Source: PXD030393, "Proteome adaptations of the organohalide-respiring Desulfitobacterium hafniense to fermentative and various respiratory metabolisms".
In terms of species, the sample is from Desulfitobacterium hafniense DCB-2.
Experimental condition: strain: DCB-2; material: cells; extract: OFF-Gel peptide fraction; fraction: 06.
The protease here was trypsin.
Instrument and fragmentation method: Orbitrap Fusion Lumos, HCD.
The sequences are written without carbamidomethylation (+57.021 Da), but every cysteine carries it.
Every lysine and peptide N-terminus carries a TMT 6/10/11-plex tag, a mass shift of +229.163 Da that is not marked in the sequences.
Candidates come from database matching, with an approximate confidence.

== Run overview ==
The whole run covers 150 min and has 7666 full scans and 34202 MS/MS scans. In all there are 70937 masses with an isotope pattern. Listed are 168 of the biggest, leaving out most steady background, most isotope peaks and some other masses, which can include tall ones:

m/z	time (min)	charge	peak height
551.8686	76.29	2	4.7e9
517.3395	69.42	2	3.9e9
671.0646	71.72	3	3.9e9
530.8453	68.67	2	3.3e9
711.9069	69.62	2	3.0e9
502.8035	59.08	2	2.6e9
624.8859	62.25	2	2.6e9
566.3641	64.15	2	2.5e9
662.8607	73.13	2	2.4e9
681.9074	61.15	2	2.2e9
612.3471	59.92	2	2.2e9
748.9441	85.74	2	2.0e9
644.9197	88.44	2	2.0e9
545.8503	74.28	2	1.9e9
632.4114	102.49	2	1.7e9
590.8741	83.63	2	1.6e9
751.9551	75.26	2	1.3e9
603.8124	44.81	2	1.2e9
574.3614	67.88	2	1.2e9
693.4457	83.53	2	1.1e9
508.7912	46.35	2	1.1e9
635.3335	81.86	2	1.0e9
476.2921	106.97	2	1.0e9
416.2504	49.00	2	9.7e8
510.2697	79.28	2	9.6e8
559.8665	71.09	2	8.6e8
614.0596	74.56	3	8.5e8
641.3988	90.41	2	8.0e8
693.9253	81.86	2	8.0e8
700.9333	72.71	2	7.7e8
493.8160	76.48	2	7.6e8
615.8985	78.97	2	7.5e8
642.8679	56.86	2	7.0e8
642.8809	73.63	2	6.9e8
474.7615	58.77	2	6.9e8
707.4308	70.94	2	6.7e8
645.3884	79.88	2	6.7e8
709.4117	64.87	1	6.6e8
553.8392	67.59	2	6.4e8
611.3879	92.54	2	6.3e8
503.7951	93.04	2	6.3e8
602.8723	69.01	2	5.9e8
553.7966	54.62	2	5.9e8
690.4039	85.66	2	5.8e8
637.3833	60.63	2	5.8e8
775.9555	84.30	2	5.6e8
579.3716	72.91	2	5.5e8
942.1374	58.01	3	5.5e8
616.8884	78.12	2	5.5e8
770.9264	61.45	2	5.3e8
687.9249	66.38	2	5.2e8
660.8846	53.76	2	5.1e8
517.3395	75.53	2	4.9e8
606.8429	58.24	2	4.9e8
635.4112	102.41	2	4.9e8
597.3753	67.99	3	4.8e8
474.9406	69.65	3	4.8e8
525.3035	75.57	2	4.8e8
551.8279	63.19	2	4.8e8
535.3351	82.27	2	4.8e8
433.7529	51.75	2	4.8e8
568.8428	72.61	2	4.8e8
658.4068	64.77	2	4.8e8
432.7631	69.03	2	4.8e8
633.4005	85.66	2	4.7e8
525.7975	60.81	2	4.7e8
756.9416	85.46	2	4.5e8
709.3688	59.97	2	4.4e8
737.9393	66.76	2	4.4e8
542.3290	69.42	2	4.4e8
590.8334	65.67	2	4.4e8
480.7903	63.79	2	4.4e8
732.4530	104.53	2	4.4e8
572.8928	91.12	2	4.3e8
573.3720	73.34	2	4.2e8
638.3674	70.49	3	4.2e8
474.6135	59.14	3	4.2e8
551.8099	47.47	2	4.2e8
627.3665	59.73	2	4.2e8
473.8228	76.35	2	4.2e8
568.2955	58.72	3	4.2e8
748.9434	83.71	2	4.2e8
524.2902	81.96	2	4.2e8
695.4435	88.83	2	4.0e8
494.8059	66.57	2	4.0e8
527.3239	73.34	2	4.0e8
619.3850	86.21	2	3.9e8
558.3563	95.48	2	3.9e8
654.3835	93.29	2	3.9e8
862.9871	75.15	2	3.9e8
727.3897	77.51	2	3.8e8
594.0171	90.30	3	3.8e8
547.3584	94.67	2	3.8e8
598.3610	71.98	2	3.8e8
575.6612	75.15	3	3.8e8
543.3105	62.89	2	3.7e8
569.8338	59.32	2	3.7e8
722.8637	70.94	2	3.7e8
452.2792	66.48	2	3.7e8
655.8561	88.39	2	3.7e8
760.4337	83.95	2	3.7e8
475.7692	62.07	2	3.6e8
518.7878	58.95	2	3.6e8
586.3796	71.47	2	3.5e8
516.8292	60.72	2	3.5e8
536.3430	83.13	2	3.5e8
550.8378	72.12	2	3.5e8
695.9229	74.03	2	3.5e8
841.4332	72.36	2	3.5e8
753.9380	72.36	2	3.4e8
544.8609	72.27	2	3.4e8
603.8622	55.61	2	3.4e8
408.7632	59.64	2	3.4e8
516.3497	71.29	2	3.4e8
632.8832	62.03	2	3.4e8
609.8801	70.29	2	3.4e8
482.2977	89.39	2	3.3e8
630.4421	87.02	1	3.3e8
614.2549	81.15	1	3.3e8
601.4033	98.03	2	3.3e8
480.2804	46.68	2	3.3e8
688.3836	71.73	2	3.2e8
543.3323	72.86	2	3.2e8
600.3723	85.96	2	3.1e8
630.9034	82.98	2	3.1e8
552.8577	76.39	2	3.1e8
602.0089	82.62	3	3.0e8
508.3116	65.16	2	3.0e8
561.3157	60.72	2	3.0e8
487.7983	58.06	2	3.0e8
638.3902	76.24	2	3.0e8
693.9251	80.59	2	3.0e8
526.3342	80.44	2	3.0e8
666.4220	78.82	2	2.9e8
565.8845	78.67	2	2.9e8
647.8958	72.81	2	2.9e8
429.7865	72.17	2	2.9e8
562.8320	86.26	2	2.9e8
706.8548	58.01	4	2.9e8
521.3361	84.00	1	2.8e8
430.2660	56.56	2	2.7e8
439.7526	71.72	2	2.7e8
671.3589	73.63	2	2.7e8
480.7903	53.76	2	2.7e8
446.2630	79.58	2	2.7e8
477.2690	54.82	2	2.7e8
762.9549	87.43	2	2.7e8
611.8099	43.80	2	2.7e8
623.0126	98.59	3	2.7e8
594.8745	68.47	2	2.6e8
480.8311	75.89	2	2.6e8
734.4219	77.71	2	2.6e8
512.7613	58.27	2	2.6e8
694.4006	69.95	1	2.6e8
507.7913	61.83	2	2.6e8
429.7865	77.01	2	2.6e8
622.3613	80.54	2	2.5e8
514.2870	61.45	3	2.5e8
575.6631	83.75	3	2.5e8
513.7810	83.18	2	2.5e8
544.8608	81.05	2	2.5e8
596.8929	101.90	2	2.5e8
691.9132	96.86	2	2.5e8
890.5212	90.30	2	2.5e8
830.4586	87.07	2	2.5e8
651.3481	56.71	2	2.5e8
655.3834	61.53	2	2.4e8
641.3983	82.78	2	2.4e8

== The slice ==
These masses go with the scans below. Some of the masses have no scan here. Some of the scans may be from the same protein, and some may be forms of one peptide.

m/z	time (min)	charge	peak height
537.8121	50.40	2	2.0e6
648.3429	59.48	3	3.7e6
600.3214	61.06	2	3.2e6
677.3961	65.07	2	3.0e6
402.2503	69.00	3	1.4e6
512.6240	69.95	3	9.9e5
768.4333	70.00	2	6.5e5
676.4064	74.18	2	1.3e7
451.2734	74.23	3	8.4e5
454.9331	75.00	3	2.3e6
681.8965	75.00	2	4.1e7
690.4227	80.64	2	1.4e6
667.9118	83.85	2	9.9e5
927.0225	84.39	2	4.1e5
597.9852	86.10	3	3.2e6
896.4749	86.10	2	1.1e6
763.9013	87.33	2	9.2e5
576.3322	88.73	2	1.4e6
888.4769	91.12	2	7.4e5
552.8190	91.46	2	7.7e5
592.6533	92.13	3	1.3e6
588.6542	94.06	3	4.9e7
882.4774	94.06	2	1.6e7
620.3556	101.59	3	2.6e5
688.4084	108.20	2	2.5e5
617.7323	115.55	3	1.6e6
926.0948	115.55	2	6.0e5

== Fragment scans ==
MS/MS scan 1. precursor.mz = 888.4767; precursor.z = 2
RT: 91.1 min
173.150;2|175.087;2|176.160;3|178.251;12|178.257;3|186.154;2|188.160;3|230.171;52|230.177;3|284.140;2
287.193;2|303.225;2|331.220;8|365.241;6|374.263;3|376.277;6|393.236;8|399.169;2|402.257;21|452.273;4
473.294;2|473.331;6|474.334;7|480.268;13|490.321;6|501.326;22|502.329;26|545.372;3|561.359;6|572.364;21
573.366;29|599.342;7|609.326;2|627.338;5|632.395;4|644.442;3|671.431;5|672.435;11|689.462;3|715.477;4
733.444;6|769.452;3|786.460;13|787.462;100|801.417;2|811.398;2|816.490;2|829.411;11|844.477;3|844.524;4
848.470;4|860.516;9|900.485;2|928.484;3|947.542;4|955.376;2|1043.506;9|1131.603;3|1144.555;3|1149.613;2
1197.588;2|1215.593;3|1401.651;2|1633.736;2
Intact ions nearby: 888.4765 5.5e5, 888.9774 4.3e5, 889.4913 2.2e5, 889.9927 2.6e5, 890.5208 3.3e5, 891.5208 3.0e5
Candidate peptides: {"YSFW(+15.99)VDTAANK": "probable, 90%"}
Peak labels:
whole tag	230.17
a1	365.24
y1	376.28
b1	393.24
a2	452.27
y2-NH3	473.29
b2	480.27
y2	490.32
y3	561.36
a3	599.34
b3-H2O	609.33
b3	627.34
y4	632.40
y5	733.44
a4	801.42
b4-H2O	811.40
b4	829.41
y6	848.47
a5	900.49
b5	928.48
y7	947.54
b6	1043.51
y8-H2O	1131.60
b7	1144.56
y8	1149.61
b8-H2O	1197.59
b8	1215.59

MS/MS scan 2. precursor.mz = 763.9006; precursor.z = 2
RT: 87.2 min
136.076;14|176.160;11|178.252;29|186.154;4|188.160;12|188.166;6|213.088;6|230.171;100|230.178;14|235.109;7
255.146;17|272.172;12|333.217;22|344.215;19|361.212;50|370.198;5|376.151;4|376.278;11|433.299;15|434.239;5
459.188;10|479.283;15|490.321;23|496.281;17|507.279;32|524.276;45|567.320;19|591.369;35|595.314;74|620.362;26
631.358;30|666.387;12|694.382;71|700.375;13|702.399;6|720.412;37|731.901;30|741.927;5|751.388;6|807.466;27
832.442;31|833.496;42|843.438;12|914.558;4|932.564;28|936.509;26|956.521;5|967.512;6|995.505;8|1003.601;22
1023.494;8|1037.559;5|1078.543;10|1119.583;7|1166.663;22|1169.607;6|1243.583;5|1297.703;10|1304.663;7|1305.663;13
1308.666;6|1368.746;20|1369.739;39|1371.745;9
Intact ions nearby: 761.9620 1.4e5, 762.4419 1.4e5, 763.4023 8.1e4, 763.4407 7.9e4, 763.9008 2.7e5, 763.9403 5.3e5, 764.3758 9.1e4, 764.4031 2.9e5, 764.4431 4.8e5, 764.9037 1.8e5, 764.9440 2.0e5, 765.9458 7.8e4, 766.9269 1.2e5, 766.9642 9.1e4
Candidate peptides: {"NYLPDYM(+15.99)IPR": "likely, 70%", "anything else": "unlikely, 30%"}
Peak labels:
imm Y	136.08
whole tag	230.17
y2-NH3	255.15
y2	272.17
b1	344.22
a2	479.28
b2	507.28
b3	620.36
y5-CH4SO	631.36
p-CH4SO^2+	731.90
b5	832.44
y7-CH4SO	843.44
y8-CH4SO	956.52
a6	967.51
b6	995.51
b7-CH4SO	1078.54
y9-CH4SO	1119.58

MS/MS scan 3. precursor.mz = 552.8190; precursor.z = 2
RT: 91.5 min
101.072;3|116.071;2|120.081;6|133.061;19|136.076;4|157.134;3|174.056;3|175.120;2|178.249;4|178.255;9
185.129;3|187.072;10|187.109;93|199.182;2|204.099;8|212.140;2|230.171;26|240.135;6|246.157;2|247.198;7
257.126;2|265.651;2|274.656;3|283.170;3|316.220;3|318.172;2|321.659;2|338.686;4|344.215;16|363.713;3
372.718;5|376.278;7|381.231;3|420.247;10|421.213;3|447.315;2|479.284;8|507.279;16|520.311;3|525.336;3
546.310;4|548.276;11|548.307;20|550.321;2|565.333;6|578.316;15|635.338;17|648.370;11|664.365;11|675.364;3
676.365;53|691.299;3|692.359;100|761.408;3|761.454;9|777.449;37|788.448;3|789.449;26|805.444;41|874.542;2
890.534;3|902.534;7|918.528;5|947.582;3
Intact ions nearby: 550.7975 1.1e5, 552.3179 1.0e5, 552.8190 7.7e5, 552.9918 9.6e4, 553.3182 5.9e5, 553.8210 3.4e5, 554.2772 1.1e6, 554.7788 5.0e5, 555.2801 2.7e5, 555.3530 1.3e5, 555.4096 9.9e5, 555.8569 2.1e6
Candidate peptides: {"NYAGGIIPA": "confident, 99%"}
Peak labels:
imm Y	136.08
y2	187.11
whole tag	230.17
a1	316.22
b1	344.22
a2	479.28
b2	507.28
a3	550.32
b3	578.32
b4	635.34
a5	664.37
b5	692.36
a6	777.45
b6	805.44
a7	890.53
b7	918.53

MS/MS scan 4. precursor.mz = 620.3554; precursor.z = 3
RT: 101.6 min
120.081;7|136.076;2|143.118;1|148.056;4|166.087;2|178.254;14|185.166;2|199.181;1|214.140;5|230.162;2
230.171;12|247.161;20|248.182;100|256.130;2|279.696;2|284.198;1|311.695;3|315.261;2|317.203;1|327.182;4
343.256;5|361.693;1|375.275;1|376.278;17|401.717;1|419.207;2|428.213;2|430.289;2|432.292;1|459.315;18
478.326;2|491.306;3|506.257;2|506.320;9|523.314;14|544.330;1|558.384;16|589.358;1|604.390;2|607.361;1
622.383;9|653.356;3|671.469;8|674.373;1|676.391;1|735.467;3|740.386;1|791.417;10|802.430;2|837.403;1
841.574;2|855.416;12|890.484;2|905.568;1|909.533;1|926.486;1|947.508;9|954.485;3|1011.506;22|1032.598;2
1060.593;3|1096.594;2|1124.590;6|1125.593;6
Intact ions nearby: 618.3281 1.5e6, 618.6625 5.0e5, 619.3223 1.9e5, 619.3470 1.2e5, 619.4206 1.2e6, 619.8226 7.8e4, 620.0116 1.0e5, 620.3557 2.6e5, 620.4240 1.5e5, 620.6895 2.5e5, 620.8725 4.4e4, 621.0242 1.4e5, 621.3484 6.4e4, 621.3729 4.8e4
Candidate peptides: {"LYM(+15.99)SDVGLLVM(+15.99)K": "confident, 99%"}
Peak labels:
imm Y	136.08
whole tag	230.17
y3-CH4SO^2+	279.70
internal-GLL	284.20
y3^2+	311.70
a1	315.26
b1	343.26
y1	376.28
y2-CH4SO	459.32
a2	478.33
b2	506.32
y2	523.31
y3-CH4SO	558.38
b3-CH4SO	589.36
y3	622.38
b3	653.36
y4-CH4SO	671.47
b4-CH4SO	676.39
y4	735.47
b4	740.39
b5-CH4SO	791.42
b5-H2O	837.40
y6-CH4SO	841.57
b5	855.42
b6-CH4SO	890.48
y6	905.57
a6	926.49
b7-CH4SO	947.51
b6	954.49
b7	1011.51
b8-CH4SO	1060.59
a8	1096.59
b8	1124.59
b8 isotope	1125.59

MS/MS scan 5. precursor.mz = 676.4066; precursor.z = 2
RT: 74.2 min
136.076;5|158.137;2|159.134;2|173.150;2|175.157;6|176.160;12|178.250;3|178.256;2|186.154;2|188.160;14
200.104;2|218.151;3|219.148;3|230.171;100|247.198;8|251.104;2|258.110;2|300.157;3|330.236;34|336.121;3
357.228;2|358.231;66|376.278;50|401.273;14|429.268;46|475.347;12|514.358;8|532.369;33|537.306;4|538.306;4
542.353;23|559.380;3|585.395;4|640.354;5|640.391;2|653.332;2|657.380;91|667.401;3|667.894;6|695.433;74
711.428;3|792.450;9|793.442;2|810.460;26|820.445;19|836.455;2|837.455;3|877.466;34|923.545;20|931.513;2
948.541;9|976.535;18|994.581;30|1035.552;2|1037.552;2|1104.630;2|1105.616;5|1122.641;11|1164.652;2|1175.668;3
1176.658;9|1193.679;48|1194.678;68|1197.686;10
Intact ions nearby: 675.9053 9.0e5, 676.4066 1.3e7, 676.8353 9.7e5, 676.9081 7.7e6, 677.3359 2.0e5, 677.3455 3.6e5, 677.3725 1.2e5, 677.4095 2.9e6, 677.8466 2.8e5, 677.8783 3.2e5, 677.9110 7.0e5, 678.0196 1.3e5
Candidate peptides: {"QALDYGVK": "confident, 99%"}
Peak labels:
imm Y	136.08
whole tag	230.17
internal-ALD	300.16
a1	330.24
internal-DYG	336.12
b1	358.23
y1	376.28
a2	401.27
b2	429.27
y2	475.35
a3	514.36
y3	532.37
b3	542.35
b4-NH3	640.35
b4	657.38
p-H2O^2+	667.40
p-NH3^2+	667.89
y4	695.43
y5-H2O	792.45
y5	810.46
b5	820.45
b6	877.47
y6	923.55
a7	948.54
b7	976.54
y7	994.58

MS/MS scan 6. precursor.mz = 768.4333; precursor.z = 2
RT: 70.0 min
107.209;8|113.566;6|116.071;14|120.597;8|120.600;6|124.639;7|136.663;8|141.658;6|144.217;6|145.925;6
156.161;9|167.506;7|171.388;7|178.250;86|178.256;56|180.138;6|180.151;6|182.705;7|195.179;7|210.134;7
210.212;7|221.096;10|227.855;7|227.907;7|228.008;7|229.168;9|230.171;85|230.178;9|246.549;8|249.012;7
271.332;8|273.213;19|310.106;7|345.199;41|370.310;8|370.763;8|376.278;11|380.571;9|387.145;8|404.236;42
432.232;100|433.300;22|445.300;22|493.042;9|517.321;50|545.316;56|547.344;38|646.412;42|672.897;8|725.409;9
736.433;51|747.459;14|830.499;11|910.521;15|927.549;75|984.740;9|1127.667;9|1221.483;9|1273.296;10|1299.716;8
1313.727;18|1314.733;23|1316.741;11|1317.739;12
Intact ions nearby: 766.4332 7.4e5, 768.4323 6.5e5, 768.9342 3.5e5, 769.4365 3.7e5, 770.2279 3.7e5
Candidate peptides: {"DSLPM(+15.99)TVNGK": "confident, 99%"}
Peak labels:
whole tag	230.17
b1	345.20
y1	376.28
a2	404.24
b2	432.23
y2	433.30
a3	517.32
b3	545.32
y3	547.34
y4	646.41
b5-CH4SO	725.41
p-CH4SO^2+	736.43
y5	747.46
y6-CH4SO	830.50
y7-CH4SO	927.55
y9-CH4SO	1127.67

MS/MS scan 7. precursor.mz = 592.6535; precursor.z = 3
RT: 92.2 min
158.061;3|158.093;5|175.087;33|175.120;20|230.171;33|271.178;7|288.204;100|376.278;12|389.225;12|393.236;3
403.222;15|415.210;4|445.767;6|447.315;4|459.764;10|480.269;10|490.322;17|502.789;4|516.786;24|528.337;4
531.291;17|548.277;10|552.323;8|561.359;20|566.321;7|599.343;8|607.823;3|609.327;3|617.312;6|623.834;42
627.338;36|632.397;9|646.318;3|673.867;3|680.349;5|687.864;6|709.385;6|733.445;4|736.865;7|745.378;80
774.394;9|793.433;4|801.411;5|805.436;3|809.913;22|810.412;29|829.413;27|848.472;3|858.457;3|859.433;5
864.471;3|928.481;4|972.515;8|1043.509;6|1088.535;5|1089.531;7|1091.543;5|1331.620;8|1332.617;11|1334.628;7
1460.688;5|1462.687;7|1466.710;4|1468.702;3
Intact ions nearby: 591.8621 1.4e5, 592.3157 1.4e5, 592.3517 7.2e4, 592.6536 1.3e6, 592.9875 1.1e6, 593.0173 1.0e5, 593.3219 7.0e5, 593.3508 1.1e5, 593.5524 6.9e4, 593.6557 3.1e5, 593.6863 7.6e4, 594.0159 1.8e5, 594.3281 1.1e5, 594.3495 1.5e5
The same neutral mass as scan 1, at another charge. Shared peaks include scan 1's b5, b6, y1, y2, y3, y4, y5 and y6.
Candidate peptides: {"YSFW(+15.99)VDTAANK": "probable, 90%"}
Peak labels:
whole tag	230.17
y1	376.28
b1	393.24
b2	480.27
y2	490.32
y3	561.36
a3	599.34
b3-H2O	609.33
b3	627.34
y4	632.40
y5	733.45
b4	829.41
y6	848.47
b5	928.48
b6	1043.51

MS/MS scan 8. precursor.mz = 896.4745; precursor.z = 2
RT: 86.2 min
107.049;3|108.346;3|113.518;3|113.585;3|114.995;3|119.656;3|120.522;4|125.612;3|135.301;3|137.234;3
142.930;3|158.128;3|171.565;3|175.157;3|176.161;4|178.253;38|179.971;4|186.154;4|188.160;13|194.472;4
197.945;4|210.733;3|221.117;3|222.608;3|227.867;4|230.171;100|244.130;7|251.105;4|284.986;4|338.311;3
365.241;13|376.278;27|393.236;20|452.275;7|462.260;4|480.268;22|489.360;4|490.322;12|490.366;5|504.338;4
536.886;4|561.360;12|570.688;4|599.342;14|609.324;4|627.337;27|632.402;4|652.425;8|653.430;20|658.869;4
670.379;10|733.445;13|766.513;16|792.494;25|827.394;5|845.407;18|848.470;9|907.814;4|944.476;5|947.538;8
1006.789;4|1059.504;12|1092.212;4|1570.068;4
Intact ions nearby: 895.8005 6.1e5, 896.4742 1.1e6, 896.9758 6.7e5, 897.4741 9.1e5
Compared with scan 1, the neutral mass is about 16.00 Da heavier. Recurring here: that scan's b3, y1, y2, y3, y4, y5, y6 and y7. Shifted by that mass: that scan's b4 to 845.41, b5 to 944.48, b6 to 1059.50.
Candidate peptides: {"YSFW(+31.99)VDTAANK": "probable, 90%"}
Peak labels:
whole tag	230.17
internal-TAA	244.13
a1	365.24
y1	376.28
b1	393.24
a2	452.28
b2-H2O	462.26
b2	480.27
y2	490.32
y3	561.36
a3	599.34
b3-H2O	609.32
b3	627.34
y4	632.40
y5	733.45
b4-H2O	827.39
b4	845.41
y6	848.47
b5	944.48
y7	947.54
b6	1059.50

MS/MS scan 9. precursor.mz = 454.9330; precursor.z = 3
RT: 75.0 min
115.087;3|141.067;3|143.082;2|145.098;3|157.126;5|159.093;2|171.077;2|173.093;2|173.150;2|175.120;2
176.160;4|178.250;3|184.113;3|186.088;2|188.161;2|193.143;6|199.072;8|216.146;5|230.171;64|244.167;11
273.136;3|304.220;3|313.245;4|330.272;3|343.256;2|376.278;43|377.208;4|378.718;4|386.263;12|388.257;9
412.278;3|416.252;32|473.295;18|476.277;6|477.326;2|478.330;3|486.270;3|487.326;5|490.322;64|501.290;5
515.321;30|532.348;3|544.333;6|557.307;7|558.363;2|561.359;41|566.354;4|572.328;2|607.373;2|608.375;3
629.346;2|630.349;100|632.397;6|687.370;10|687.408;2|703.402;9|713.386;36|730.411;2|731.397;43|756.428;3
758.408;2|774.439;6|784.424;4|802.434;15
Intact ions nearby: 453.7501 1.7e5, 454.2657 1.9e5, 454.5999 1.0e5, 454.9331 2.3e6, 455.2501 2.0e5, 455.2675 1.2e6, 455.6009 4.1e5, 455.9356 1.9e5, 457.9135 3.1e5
Relative to scan 7, this peptide measures about 413.16 Da lighter. The peaks in common include that scan's y1, y2, y3 and y4. Shifted by that mass: scan 7's b4 to 416.25 (b1 here), b5 to 515.32 (b2 here), b6 to 630.35 (b3 here).
Candidate peptides: {"WVDTAANK": "confident, 99%"}
Peak labels:
internal-AA-CO	115.09
internal-AA	143.08
internal-TA-CO	145.10
imm W	159.09
internal-TA	173.09
internal-AN	186.09
whole tag	230.17
y1	376.28
a1	388.26
b1	416.25
y2-NH3	473.30
a2	487.33
y2	490.32
b2	515.32
y3-NH3	544.33
y3	561.36
b3	630.35
y4	632.40
a4	703.40
b4-H2O	713.39
b4	731.40
a5	774.44
b5-H2O	784.42
b5	802.43

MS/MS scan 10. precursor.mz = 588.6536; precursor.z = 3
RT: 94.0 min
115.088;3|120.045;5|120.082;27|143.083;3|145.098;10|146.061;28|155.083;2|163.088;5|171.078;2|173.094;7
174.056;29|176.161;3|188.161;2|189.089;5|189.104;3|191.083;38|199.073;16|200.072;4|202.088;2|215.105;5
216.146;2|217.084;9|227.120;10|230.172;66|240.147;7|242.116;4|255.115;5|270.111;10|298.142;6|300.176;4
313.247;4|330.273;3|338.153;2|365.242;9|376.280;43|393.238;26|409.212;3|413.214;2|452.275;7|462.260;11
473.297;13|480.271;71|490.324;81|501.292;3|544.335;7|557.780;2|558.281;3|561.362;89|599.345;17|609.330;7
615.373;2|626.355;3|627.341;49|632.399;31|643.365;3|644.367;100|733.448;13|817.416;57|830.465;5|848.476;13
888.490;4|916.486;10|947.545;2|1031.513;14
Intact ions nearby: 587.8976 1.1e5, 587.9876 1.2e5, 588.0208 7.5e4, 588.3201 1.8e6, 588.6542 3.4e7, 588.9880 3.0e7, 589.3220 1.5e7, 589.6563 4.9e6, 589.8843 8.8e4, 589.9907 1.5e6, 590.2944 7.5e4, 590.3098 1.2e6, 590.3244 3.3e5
Relative to scan 7, the neutral mass is about 12.00 Da lighter. The peaks in common include scan 7's b2, b3, y1, y2, y3, y4, y5 and y6. Moved by the same mass: scan 7's b4 to 817.42, b5 to 916.49, b6 to 1031.51.
Candidate peptides: {"YSFW(+3.99)VDTAANK": "probable, 90%"}
Peak labels:
internal-AA-CO	115.09
imm F	120.08
internal-AA	143.08
internal-TA-CO	145.10
internal-TA-H2O	155.08
internal-TA	173.09
internal-DT-CO	189.09
internal-DT-H2O	199.07
internal-VD	215.11
internal-DT	217.08
whole tag	230.17
internal-FW(+3.99)	338.15
a1	365.24
y1	376.28
b1	393.24
a2	452.28
b2-H2O	462.26
y2-NH3	473.30
b2	480.27
y2	490.32
y3-NH3	544.34
y3	561.36
a3	599.35
b3-H2O	609.33
y4-NH3	615.37
b3	627.34
y4	632.40
y5	733.45
b4	817.42
y6-H2O	830.47
y6	848.48
a5	888.49
b5	916.49
y7	947.55
b6	1031.51

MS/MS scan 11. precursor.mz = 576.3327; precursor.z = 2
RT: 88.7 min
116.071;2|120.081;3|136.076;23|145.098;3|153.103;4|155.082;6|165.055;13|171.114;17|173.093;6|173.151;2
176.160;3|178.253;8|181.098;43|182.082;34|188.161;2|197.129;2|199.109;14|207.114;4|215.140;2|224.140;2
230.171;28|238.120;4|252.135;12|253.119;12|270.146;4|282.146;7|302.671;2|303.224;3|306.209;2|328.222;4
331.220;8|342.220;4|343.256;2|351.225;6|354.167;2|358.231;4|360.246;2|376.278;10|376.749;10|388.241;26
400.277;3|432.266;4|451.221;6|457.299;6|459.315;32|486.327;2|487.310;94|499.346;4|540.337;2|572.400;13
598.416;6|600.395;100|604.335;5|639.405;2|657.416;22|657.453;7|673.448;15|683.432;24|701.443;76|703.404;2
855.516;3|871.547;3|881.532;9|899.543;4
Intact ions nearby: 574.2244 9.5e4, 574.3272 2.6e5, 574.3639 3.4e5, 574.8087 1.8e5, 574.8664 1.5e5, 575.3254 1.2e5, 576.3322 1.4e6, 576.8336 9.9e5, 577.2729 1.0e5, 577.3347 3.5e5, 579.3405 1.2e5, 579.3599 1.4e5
Candidate peptides: {"TGVLTPTAY": "confident, 99%"}
Peak labels:
imm Y	136.08
internal-TA-CO	145.10
internal-TA-H2O	155.08
internal-TP-CO	171.11
internal-TA	173.09
internal-TP-H2O	181.10
y1	182.08
internal-LT-H2O	197.13
internal-TP	199.11
internal-LT	215.14
whole tag	230.17
internal-PTA-H2O	252.14
y2	253.12
internal-PTA	270.15
a1	303.22
b1	331.22
y3	354.17
a2	360.25
b2	388.24
y4	451.22
a3	459.32
b3	487.31
a4	572.40
b4	600.40
a5	673.45
b5-H2O	683.43
b5	701.44
a7	871.55
b7-H2O	881.53
b7	899.54

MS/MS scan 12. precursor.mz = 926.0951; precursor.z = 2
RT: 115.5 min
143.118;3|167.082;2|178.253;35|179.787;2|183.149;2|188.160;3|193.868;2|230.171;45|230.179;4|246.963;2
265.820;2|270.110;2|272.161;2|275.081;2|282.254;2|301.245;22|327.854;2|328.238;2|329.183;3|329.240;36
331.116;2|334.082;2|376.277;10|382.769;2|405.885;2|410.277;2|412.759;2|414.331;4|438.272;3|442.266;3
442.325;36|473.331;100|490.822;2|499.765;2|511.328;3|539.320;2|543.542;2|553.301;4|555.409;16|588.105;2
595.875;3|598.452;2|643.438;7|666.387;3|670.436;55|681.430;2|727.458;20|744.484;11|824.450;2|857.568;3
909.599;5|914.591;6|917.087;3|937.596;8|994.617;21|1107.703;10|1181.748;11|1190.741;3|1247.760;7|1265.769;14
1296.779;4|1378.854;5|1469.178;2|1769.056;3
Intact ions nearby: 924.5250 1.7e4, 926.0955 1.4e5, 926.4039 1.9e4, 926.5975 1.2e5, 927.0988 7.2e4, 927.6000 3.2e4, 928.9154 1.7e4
Candidate peptides: {"VIIDGPLGITGIPK": "confident, 99%"}
Peak labels:
whole tag	230.17
internal-DGP	270.11
internal-GIT	272.16
a1	301.25
internal-GITG	329.18
b1	329.24
y1	376.28
a2	414.33
b2	442.33
y2	473.33
internal-PLGITG	539.32
b3	555.41
y4	643.44
b4	670.44
b5	727.46
y5	744.48
y6	857.57
a7	909.60
y7	914.59
p-H2O^2+	917.09
b7	937.60
b8	994.62
b9	1107.70
y10	1181.75
b10-H2O	1190.74
b11-H2O	1247.76
b11	1265.77
y11	1296.78
b12	1378.85

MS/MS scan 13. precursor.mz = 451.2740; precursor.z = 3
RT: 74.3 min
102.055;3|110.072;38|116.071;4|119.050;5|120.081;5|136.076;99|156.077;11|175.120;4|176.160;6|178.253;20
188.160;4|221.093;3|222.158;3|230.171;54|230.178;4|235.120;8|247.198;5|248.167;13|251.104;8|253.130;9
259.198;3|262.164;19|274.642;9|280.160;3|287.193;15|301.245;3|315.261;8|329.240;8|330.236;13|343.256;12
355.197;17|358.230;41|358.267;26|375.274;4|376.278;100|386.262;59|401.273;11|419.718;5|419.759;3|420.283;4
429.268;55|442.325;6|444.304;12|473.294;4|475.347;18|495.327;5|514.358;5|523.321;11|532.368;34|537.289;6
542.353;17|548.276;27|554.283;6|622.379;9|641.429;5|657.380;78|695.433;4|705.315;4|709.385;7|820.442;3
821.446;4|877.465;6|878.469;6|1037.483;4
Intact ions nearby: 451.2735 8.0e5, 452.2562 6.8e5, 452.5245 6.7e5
Same neutral mass as scan 5, at another charge and at about the same time. Shared peaks include scan 5's b3, b4, b5, b6, y1, y2, y3 and y4.
Candidate peptides: {"QALDYGVK": "confident, 99%"}
Peak labels:
imm Y	136.08
internal-YG	221.09
whole tag	230.17
a1	330.24
b1	358.23
y1-H2O	358.27
y1	376.28
a2	401.27
b2	429.27
y2	475.35
a3	514.36
y3	532.37
b3	542.35
b4	657.38
y4	695.43
b5	820.44
b6	877.47
b6 isotope	878.47

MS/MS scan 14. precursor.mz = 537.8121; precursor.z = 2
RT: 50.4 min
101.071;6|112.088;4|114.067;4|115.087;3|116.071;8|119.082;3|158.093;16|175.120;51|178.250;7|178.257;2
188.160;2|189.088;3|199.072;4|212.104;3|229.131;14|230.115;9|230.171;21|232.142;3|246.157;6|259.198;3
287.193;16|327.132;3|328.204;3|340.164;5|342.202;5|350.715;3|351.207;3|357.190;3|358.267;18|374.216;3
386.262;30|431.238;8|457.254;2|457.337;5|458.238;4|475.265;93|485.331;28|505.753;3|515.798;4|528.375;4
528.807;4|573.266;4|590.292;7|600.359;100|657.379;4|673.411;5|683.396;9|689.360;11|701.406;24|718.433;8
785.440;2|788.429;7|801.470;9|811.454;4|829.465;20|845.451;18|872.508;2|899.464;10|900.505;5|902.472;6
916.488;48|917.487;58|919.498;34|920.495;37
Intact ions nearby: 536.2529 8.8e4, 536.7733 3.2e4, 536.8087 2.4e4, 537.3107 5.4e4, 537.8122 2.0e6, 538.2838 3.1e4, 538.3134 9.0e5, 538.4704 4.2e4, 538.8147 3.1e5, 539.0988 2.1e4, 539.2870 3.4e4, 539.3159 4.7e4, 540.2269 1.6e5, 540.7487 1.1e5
Candidate peptides: {"GVVDTQAR": "confident, 99%"}
Peak labels:
imm Q	101.07
imm R-NH3	112.09
y1-NH3	158.09
y1	175.12
internal-TQ-H2O	212.10
y2-NH3	229.13
internal-TQ	230.12
whole tag	230.17
y2	246.16
a1	259.20
b1	287.19
y3-NH3	357.19
a2	358.27
y3	374.22
b2	386.26
y4-H2O	457.25
a3	457.34
y4-NH3	458.24
y4	475.27
b3	485.33
p-H2O^2+	528.81
y5-NH3	573.27
y5	590.29
b4	600.36
a5	673.41
b5-H2O	683.40
y6	689.36
b5	701.41
y7	788.43
a6	801.47
b6-H2O	811.45
b6	829.47
a7	872.51
b7	900.51

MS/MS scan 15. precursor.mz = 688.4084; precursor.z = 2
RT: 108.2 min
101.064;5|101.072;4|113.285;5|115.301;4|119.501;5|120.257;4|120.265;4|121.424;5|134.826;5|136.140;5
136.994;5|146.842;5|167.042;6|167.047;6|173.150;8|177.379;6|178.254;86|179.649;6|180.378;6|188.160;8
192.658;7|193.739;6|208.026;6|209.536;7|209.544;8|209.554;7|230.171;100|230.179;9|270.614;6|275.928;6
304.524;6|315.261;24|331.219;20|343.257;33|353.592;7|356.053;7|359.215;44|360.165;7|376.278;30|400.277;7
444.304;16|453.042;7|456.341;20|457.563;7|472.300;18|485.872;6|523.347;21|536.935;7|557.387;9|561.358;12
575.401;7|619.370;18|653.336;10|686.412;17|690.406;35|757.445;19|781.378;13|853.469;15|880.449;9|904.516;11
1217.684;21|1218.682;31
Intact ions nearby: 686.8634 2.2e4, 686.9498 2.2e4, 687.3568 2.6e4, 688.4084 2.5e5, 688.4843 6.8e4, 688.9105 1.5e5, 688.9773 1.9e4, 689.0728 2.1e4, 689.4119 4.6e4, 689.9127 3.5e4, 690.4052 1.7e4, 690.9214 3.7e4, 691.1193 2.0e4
Candidate peptides: {"ELFAYFK": "confident, 99%"}
Peak labels:
whole tag	230.17
a1	331.22
b1	359.22
y1	376.28
a2	444.30
b2	472.30
y2	523.35
b3	619.37
y3	686.41
b4	690.41
y4	757.45
b5	853.47
y5	904.52

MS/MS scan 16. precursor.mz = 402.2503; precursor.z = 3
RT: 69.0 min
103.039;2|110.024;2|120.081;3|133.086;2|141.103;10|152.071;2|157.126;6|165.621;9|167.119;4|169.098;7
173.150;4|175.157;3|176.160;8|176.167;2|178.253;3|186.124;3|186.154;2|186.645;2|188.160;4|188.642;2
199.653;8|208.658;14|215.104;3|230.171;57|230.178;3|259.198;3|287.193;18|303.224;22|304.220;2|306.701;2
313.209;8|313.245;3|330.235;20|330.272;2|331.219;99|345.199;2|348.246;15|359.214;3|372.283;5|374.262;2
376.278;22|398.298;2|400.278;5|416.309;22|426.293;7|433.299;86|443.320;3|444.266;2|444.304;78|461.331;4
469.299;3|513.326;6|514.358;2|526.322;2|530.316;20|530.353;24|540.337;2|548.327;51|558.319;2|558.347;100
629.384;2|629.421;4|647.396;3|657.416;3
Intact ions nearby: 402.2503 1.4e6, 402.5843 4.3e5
Candidate peptides: {"TINVDGK": "confident, 99%"}
Peak labels:
y1^2+	188.64
internal-VD	215.10
whole tag	230.17
a1	303.22
b1	331.22
y1	376.28
a2	416.31
b2-H2O	426.29
y2	433.30
b2	444.30
y3-H2O	530.32
a3	530.35
b3-H2O	540.34
y3	548.33
b3	558.35
y4-H2O	629.38
a4	629.42
y4	647.40
b4	657.42

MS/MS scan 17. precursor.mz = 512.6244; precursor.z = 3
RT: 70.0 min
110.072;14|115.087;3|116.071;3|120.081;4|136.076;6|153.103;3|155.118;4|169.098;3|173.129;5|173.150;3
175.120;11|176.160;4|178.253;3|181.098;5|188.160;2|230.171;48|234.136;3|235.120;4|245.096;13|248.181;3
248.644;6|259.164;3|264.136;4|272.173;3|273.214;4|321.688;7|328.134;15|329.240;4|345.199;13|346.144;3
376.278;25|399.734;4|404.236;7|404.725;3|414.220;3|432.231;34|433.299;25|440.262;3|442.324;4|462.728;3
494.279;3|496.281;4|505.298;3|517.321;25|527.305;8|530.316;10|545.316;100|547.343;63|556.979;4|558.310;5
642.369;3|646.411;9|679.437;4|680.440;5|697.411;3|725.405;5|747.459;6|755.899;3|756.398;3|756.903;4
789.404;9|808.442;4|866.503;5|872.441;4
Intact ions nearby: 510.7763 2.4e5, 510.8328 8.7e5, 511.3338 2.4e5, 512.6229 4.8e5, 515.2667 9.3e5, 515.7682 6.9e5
Same neutral mass as scan 6, at another charge and at about the same time. Shared peaks include scan 6's b1, b2, b3, y1, y2, y3, y4 and y5.
Candidate peptides: {"DSLPM(+15.99)TVNGK": "confident, 99%"}
Peak labels:
whole tag	230.17
internal-PM(+15.99)	245.10
internal-PM(+15.99)T-H2O	328.13
b1	345.20
internal-PM(+15.99)T	346.14
y1	376.28
a2	404.24
b2-H2O	414.22
b2	432.23
y2	433.30
y7^2+	496.28
a3	517.32
b3-H2O	527.31
y3-NH3	530.32
b3	545.32
y3	547.34
b4	642.37
y4	646.41
b5-CH4SO	725.41
y5	747.46
b5	789.40
b6-H2O	872.44

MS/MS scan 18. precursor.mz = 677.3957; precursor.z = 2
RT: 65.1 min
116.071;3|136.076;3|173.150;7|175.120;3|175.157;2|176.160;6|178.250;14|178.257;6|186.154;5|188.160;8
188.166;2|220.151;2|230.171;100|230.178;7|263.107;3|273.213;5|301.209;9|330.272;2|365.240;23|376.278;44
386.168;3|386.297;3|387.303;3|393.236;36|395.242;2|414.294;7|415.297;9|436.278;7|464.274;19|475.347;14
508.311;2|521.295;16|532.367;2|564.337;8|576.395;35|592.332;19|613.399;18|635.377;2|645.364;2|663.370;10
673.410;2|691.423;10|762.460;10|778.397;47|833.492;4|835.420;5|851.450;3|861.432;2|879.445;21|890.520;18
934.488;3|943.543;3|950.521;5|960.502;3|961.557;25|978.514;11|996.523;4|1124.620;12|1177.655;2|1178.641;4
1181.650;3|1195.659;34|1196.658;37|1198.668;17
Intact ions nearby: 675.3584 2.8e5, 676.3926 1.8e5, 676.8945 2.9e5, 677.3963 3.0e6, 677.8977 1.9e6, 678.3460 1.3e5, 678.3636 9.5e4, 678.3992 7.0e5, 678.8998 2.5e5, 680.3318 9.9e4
Candidate peptides: {"YAGAADTVK": "confident, 99%"}
Peak labels:
imm Y	136.08
whole tag	230.17
a1	365.24
y1	376.28
b1	393.24
a2	436.28
b2	464.27
y2	475.35
b3	521.30
a4	564.34
y3	576.40
b4	592.33
a5	635.38
b5-H2O	645.36
b5	663.37
y4-H2O	673.41
y4	691.42
y5	762.46
b6	778.40
y6	833.49
a7	851.45
b7-H2O	861.43
b7	879.45
y7	890.52
y8-H2O	943.54
a8	950.52
b8-H2O	960.50
y8	961.56
b8	978.51

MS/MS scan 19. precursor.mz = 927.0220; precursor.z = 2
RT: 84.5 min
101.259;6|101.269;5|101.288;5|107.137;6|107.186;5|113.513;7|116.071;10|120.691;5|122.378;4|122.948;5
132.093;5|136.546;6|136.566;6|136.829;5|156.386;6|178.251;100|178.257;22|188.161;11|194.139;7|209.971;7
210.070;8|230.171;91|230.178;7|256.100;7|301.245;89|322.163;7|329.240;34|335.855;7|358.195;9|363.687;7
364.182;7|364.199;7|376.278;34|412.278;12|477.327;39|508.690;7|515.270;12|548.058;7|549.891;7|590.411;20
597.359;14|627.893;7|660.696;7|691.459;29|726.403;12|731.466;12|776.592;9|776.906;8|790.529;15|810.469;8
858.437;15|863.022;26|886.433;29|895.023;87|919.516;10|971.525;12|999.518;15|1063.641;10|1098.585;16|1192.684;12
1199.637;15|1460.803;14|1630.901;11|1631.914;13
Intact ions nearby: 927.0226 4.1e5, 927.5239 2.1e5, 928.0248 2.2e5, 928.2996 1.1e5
Candidate peptides: {"VM(+15.99)GQECIVTITK": "confident, 99%"}
Peak labels:
whole tag	230.17
a1	301.25
b1	329.24
y1	376.28
b2-CH4SO	412.28
y2	477.33
y3	590.41
b4-CH4SO	597.36
y4	691.46
b5-CH4SO	726.40
y5	790.53
b6-CH4SO	886.43
p-CH4SO^2+	895.02
b7-CH4SO	999.52
y7	1063.64
b8-CH4SO	1098.59
y8	1192.68
b9-CH4SO	1199.64
y11-CH4SO	1460.80

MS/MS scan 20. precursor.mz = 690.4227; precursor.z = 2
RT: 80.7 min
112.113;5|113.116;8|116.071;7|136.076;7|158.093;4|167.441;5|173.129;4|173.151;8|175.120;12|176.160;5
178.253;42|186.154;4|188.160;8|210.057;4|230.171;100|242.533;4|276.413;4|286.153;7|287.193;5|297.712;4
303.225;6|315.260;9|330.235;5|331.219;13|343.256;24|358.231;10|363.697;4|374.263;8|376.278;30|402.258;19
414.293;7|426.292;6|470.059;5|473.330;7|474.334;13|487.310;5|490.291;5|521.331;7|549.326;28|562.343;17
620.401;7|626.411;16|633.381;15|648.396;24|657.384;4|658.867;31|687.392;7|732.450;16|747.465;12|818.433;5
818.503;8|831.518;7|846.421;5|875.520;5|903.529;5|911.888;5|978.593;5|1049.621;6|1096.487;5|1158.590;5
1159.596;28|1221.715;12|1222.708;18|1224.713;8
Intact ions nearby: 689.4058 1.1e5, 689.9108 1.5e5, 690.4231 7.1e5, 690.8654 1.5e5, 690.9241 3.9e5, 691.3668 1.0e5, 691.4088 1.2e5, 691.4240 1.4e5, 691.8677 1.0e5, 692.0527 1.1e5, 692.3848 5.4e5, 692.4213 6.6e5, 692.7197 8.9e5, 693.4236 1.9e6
Candidate peptides: {"TAFVVAGEK": "confident, 99%"}
Peak labels:
whole tag	230.17
a1	303.23
b1	331.22
a2	374.26
y1	376.28
b2	402.26
y2-H2O	487.31
a3	521.33
b3	549.33
y3	562.34
a4	620.40
y4	633.38
b4	648.40
y5	732.45
b5	747.47
b6	818.50
y6	831.52
b7	875.52
y7	978.59
y8	1049.62

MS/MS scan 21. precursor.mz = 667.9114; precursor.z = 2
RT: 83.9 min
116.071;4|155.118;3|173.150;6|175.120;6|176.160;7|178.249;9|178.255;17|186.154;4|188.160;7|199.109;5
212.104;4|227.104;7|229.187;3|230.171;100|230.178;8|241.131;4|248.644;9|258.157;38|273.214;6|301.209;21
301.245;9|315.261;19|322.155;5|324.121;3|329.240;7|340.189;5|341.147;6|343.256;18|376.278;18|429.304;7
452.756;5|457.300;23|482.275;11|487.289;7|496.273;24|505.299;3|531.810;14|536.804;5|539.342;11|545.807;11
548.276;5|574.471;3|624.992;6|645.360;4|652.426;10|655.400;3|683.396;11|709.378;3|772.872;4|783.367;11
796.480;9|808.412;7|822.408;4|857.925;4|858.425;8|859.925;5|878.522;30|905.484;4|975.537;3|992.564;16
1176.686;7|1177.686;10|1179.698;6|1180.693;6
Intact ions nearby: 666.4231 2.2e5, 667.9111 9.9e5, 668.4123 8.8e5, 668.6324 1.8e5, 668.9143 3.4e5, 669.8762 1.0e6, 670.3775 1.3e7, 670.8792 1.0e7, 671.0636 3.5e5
Candidate peptides: {"INPELYK": "probable, 95%"}
Peak labels:
whole tag	230.17
a1	315.26
internal-PEL	340.19
internal-NPE	341.15
b1	343.26
y1	376.28
a2	429.30
b2	457.30
y2	539.34
y3	652.43
a4	655.40
b4	683.40
b5	796.48
y5	878.52
y6-NH3	975.54
y6	992.56

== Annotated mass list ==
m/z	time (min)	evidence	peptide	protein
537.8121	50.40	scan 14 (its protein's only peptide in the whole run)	GVVDTQAR	Sulfoacetaldehyde acetyltransferase (B8FXN4) (rests on one peptide)
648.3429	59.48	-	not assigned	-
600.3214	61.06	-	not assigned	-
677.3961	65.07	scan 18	YAGAADTVK	Putative ATPase (B8FZB1)
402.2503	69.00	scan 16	TINVDGK	rplW
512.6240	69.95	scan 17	DSLPM(+15.99)TVNGK	dltA
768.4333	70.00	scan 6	DSLPM(+15.99)TVNGK	dltA
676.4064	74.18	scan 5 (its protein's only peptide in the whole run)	QALDYGVK	purN (rests on one peptide)
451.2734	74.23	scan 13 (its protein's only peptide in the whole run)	QALDYGVK	purN (rests on one peptide)
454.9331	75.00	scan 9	WVDTAANK	rplW
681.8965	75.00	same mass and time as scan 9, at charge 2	WVDTAANK	rplW
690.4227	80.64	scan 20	TAFVVAGEK	ligA
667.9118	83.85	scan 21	INPELYK	DUF4264 domain-containing protein (B8FYS9)
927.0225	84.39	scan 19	VM(+15.99)GQECIVTITK	Formate dehydrogenase (B8FP36)
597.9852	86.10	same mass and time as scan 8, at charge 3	YSFW(+31.99)VDTAANK	rplW
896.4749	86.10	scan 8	YSFW(+31.99)VDTAANK	rplW
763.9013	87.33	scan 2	NYLPDYM(+15.99)IPR (uncertain)	dltA, if the peptide is right
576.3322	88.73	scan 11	TGVLTPTAY	ligA
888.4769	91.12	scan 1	YSFW(+15.99)VDTAANK	rplW
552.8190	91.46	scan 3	NYAGGIIPA	Formate dehydrogenase (B8FP36)
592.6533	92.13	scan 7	YSFW(+15.99)VDTAANK	rplW
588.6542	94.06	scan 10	YSFW(+3.99)VDTAANK	rplW
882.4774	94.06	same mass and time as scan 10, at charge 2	YSFW(+3.99)VDTAANK	rplW
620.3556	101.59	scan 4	LYM(+15.99)SDVGLLVM(+15.99)K	Putative ATPase (B8FZB1)
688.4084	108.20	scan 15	ELFAYFK	dltA
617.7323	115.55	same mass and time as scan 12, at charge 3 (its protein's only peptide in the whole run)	VIIDGPLGITGIPK	Inner-membrane translocator (B8G0I2) (rests on one peptide)
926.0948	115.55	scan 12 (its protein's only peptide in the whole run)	VIIDGPLGITGIPK	Inner-membrane translocator (B8G0I2) (rests on one peptide)

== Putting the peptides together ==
- Scans 1, 7, 8, 9, 10 and 16: 3 peptides of Large ribosomal subunit protein uL23 (rplW, B8G1W8). These scans cover residues 26-36 and 56-62 of its 95 residues.
- Scans 3 and 19: 2 peptides of Formate dehydrogenase (Dhaf_1509, B8FP36). These scans cover residues 204-212 and 718-729 of its 732 residues.
- Scans 4 and 18: 2 peptides of Putative ATPase (Dhaf_0125, B8FZB1). These scans cover residues 234-242 and 312-323 of its 433 residues.
- Scans 6, 15 and 17: 2 peptides of D-alanine--D-alanyl carrier protein ligase (dltA, B8FZF0). These scans cover residues 225-231 and 486-495 of its 506 residues. Scan 2 may belong here too.
- Scans 11 and 20: 2 peptides of DNA ligase (ligA, B8FP44). These scans cover residues 328-336 and 625-633 of its 659 residues.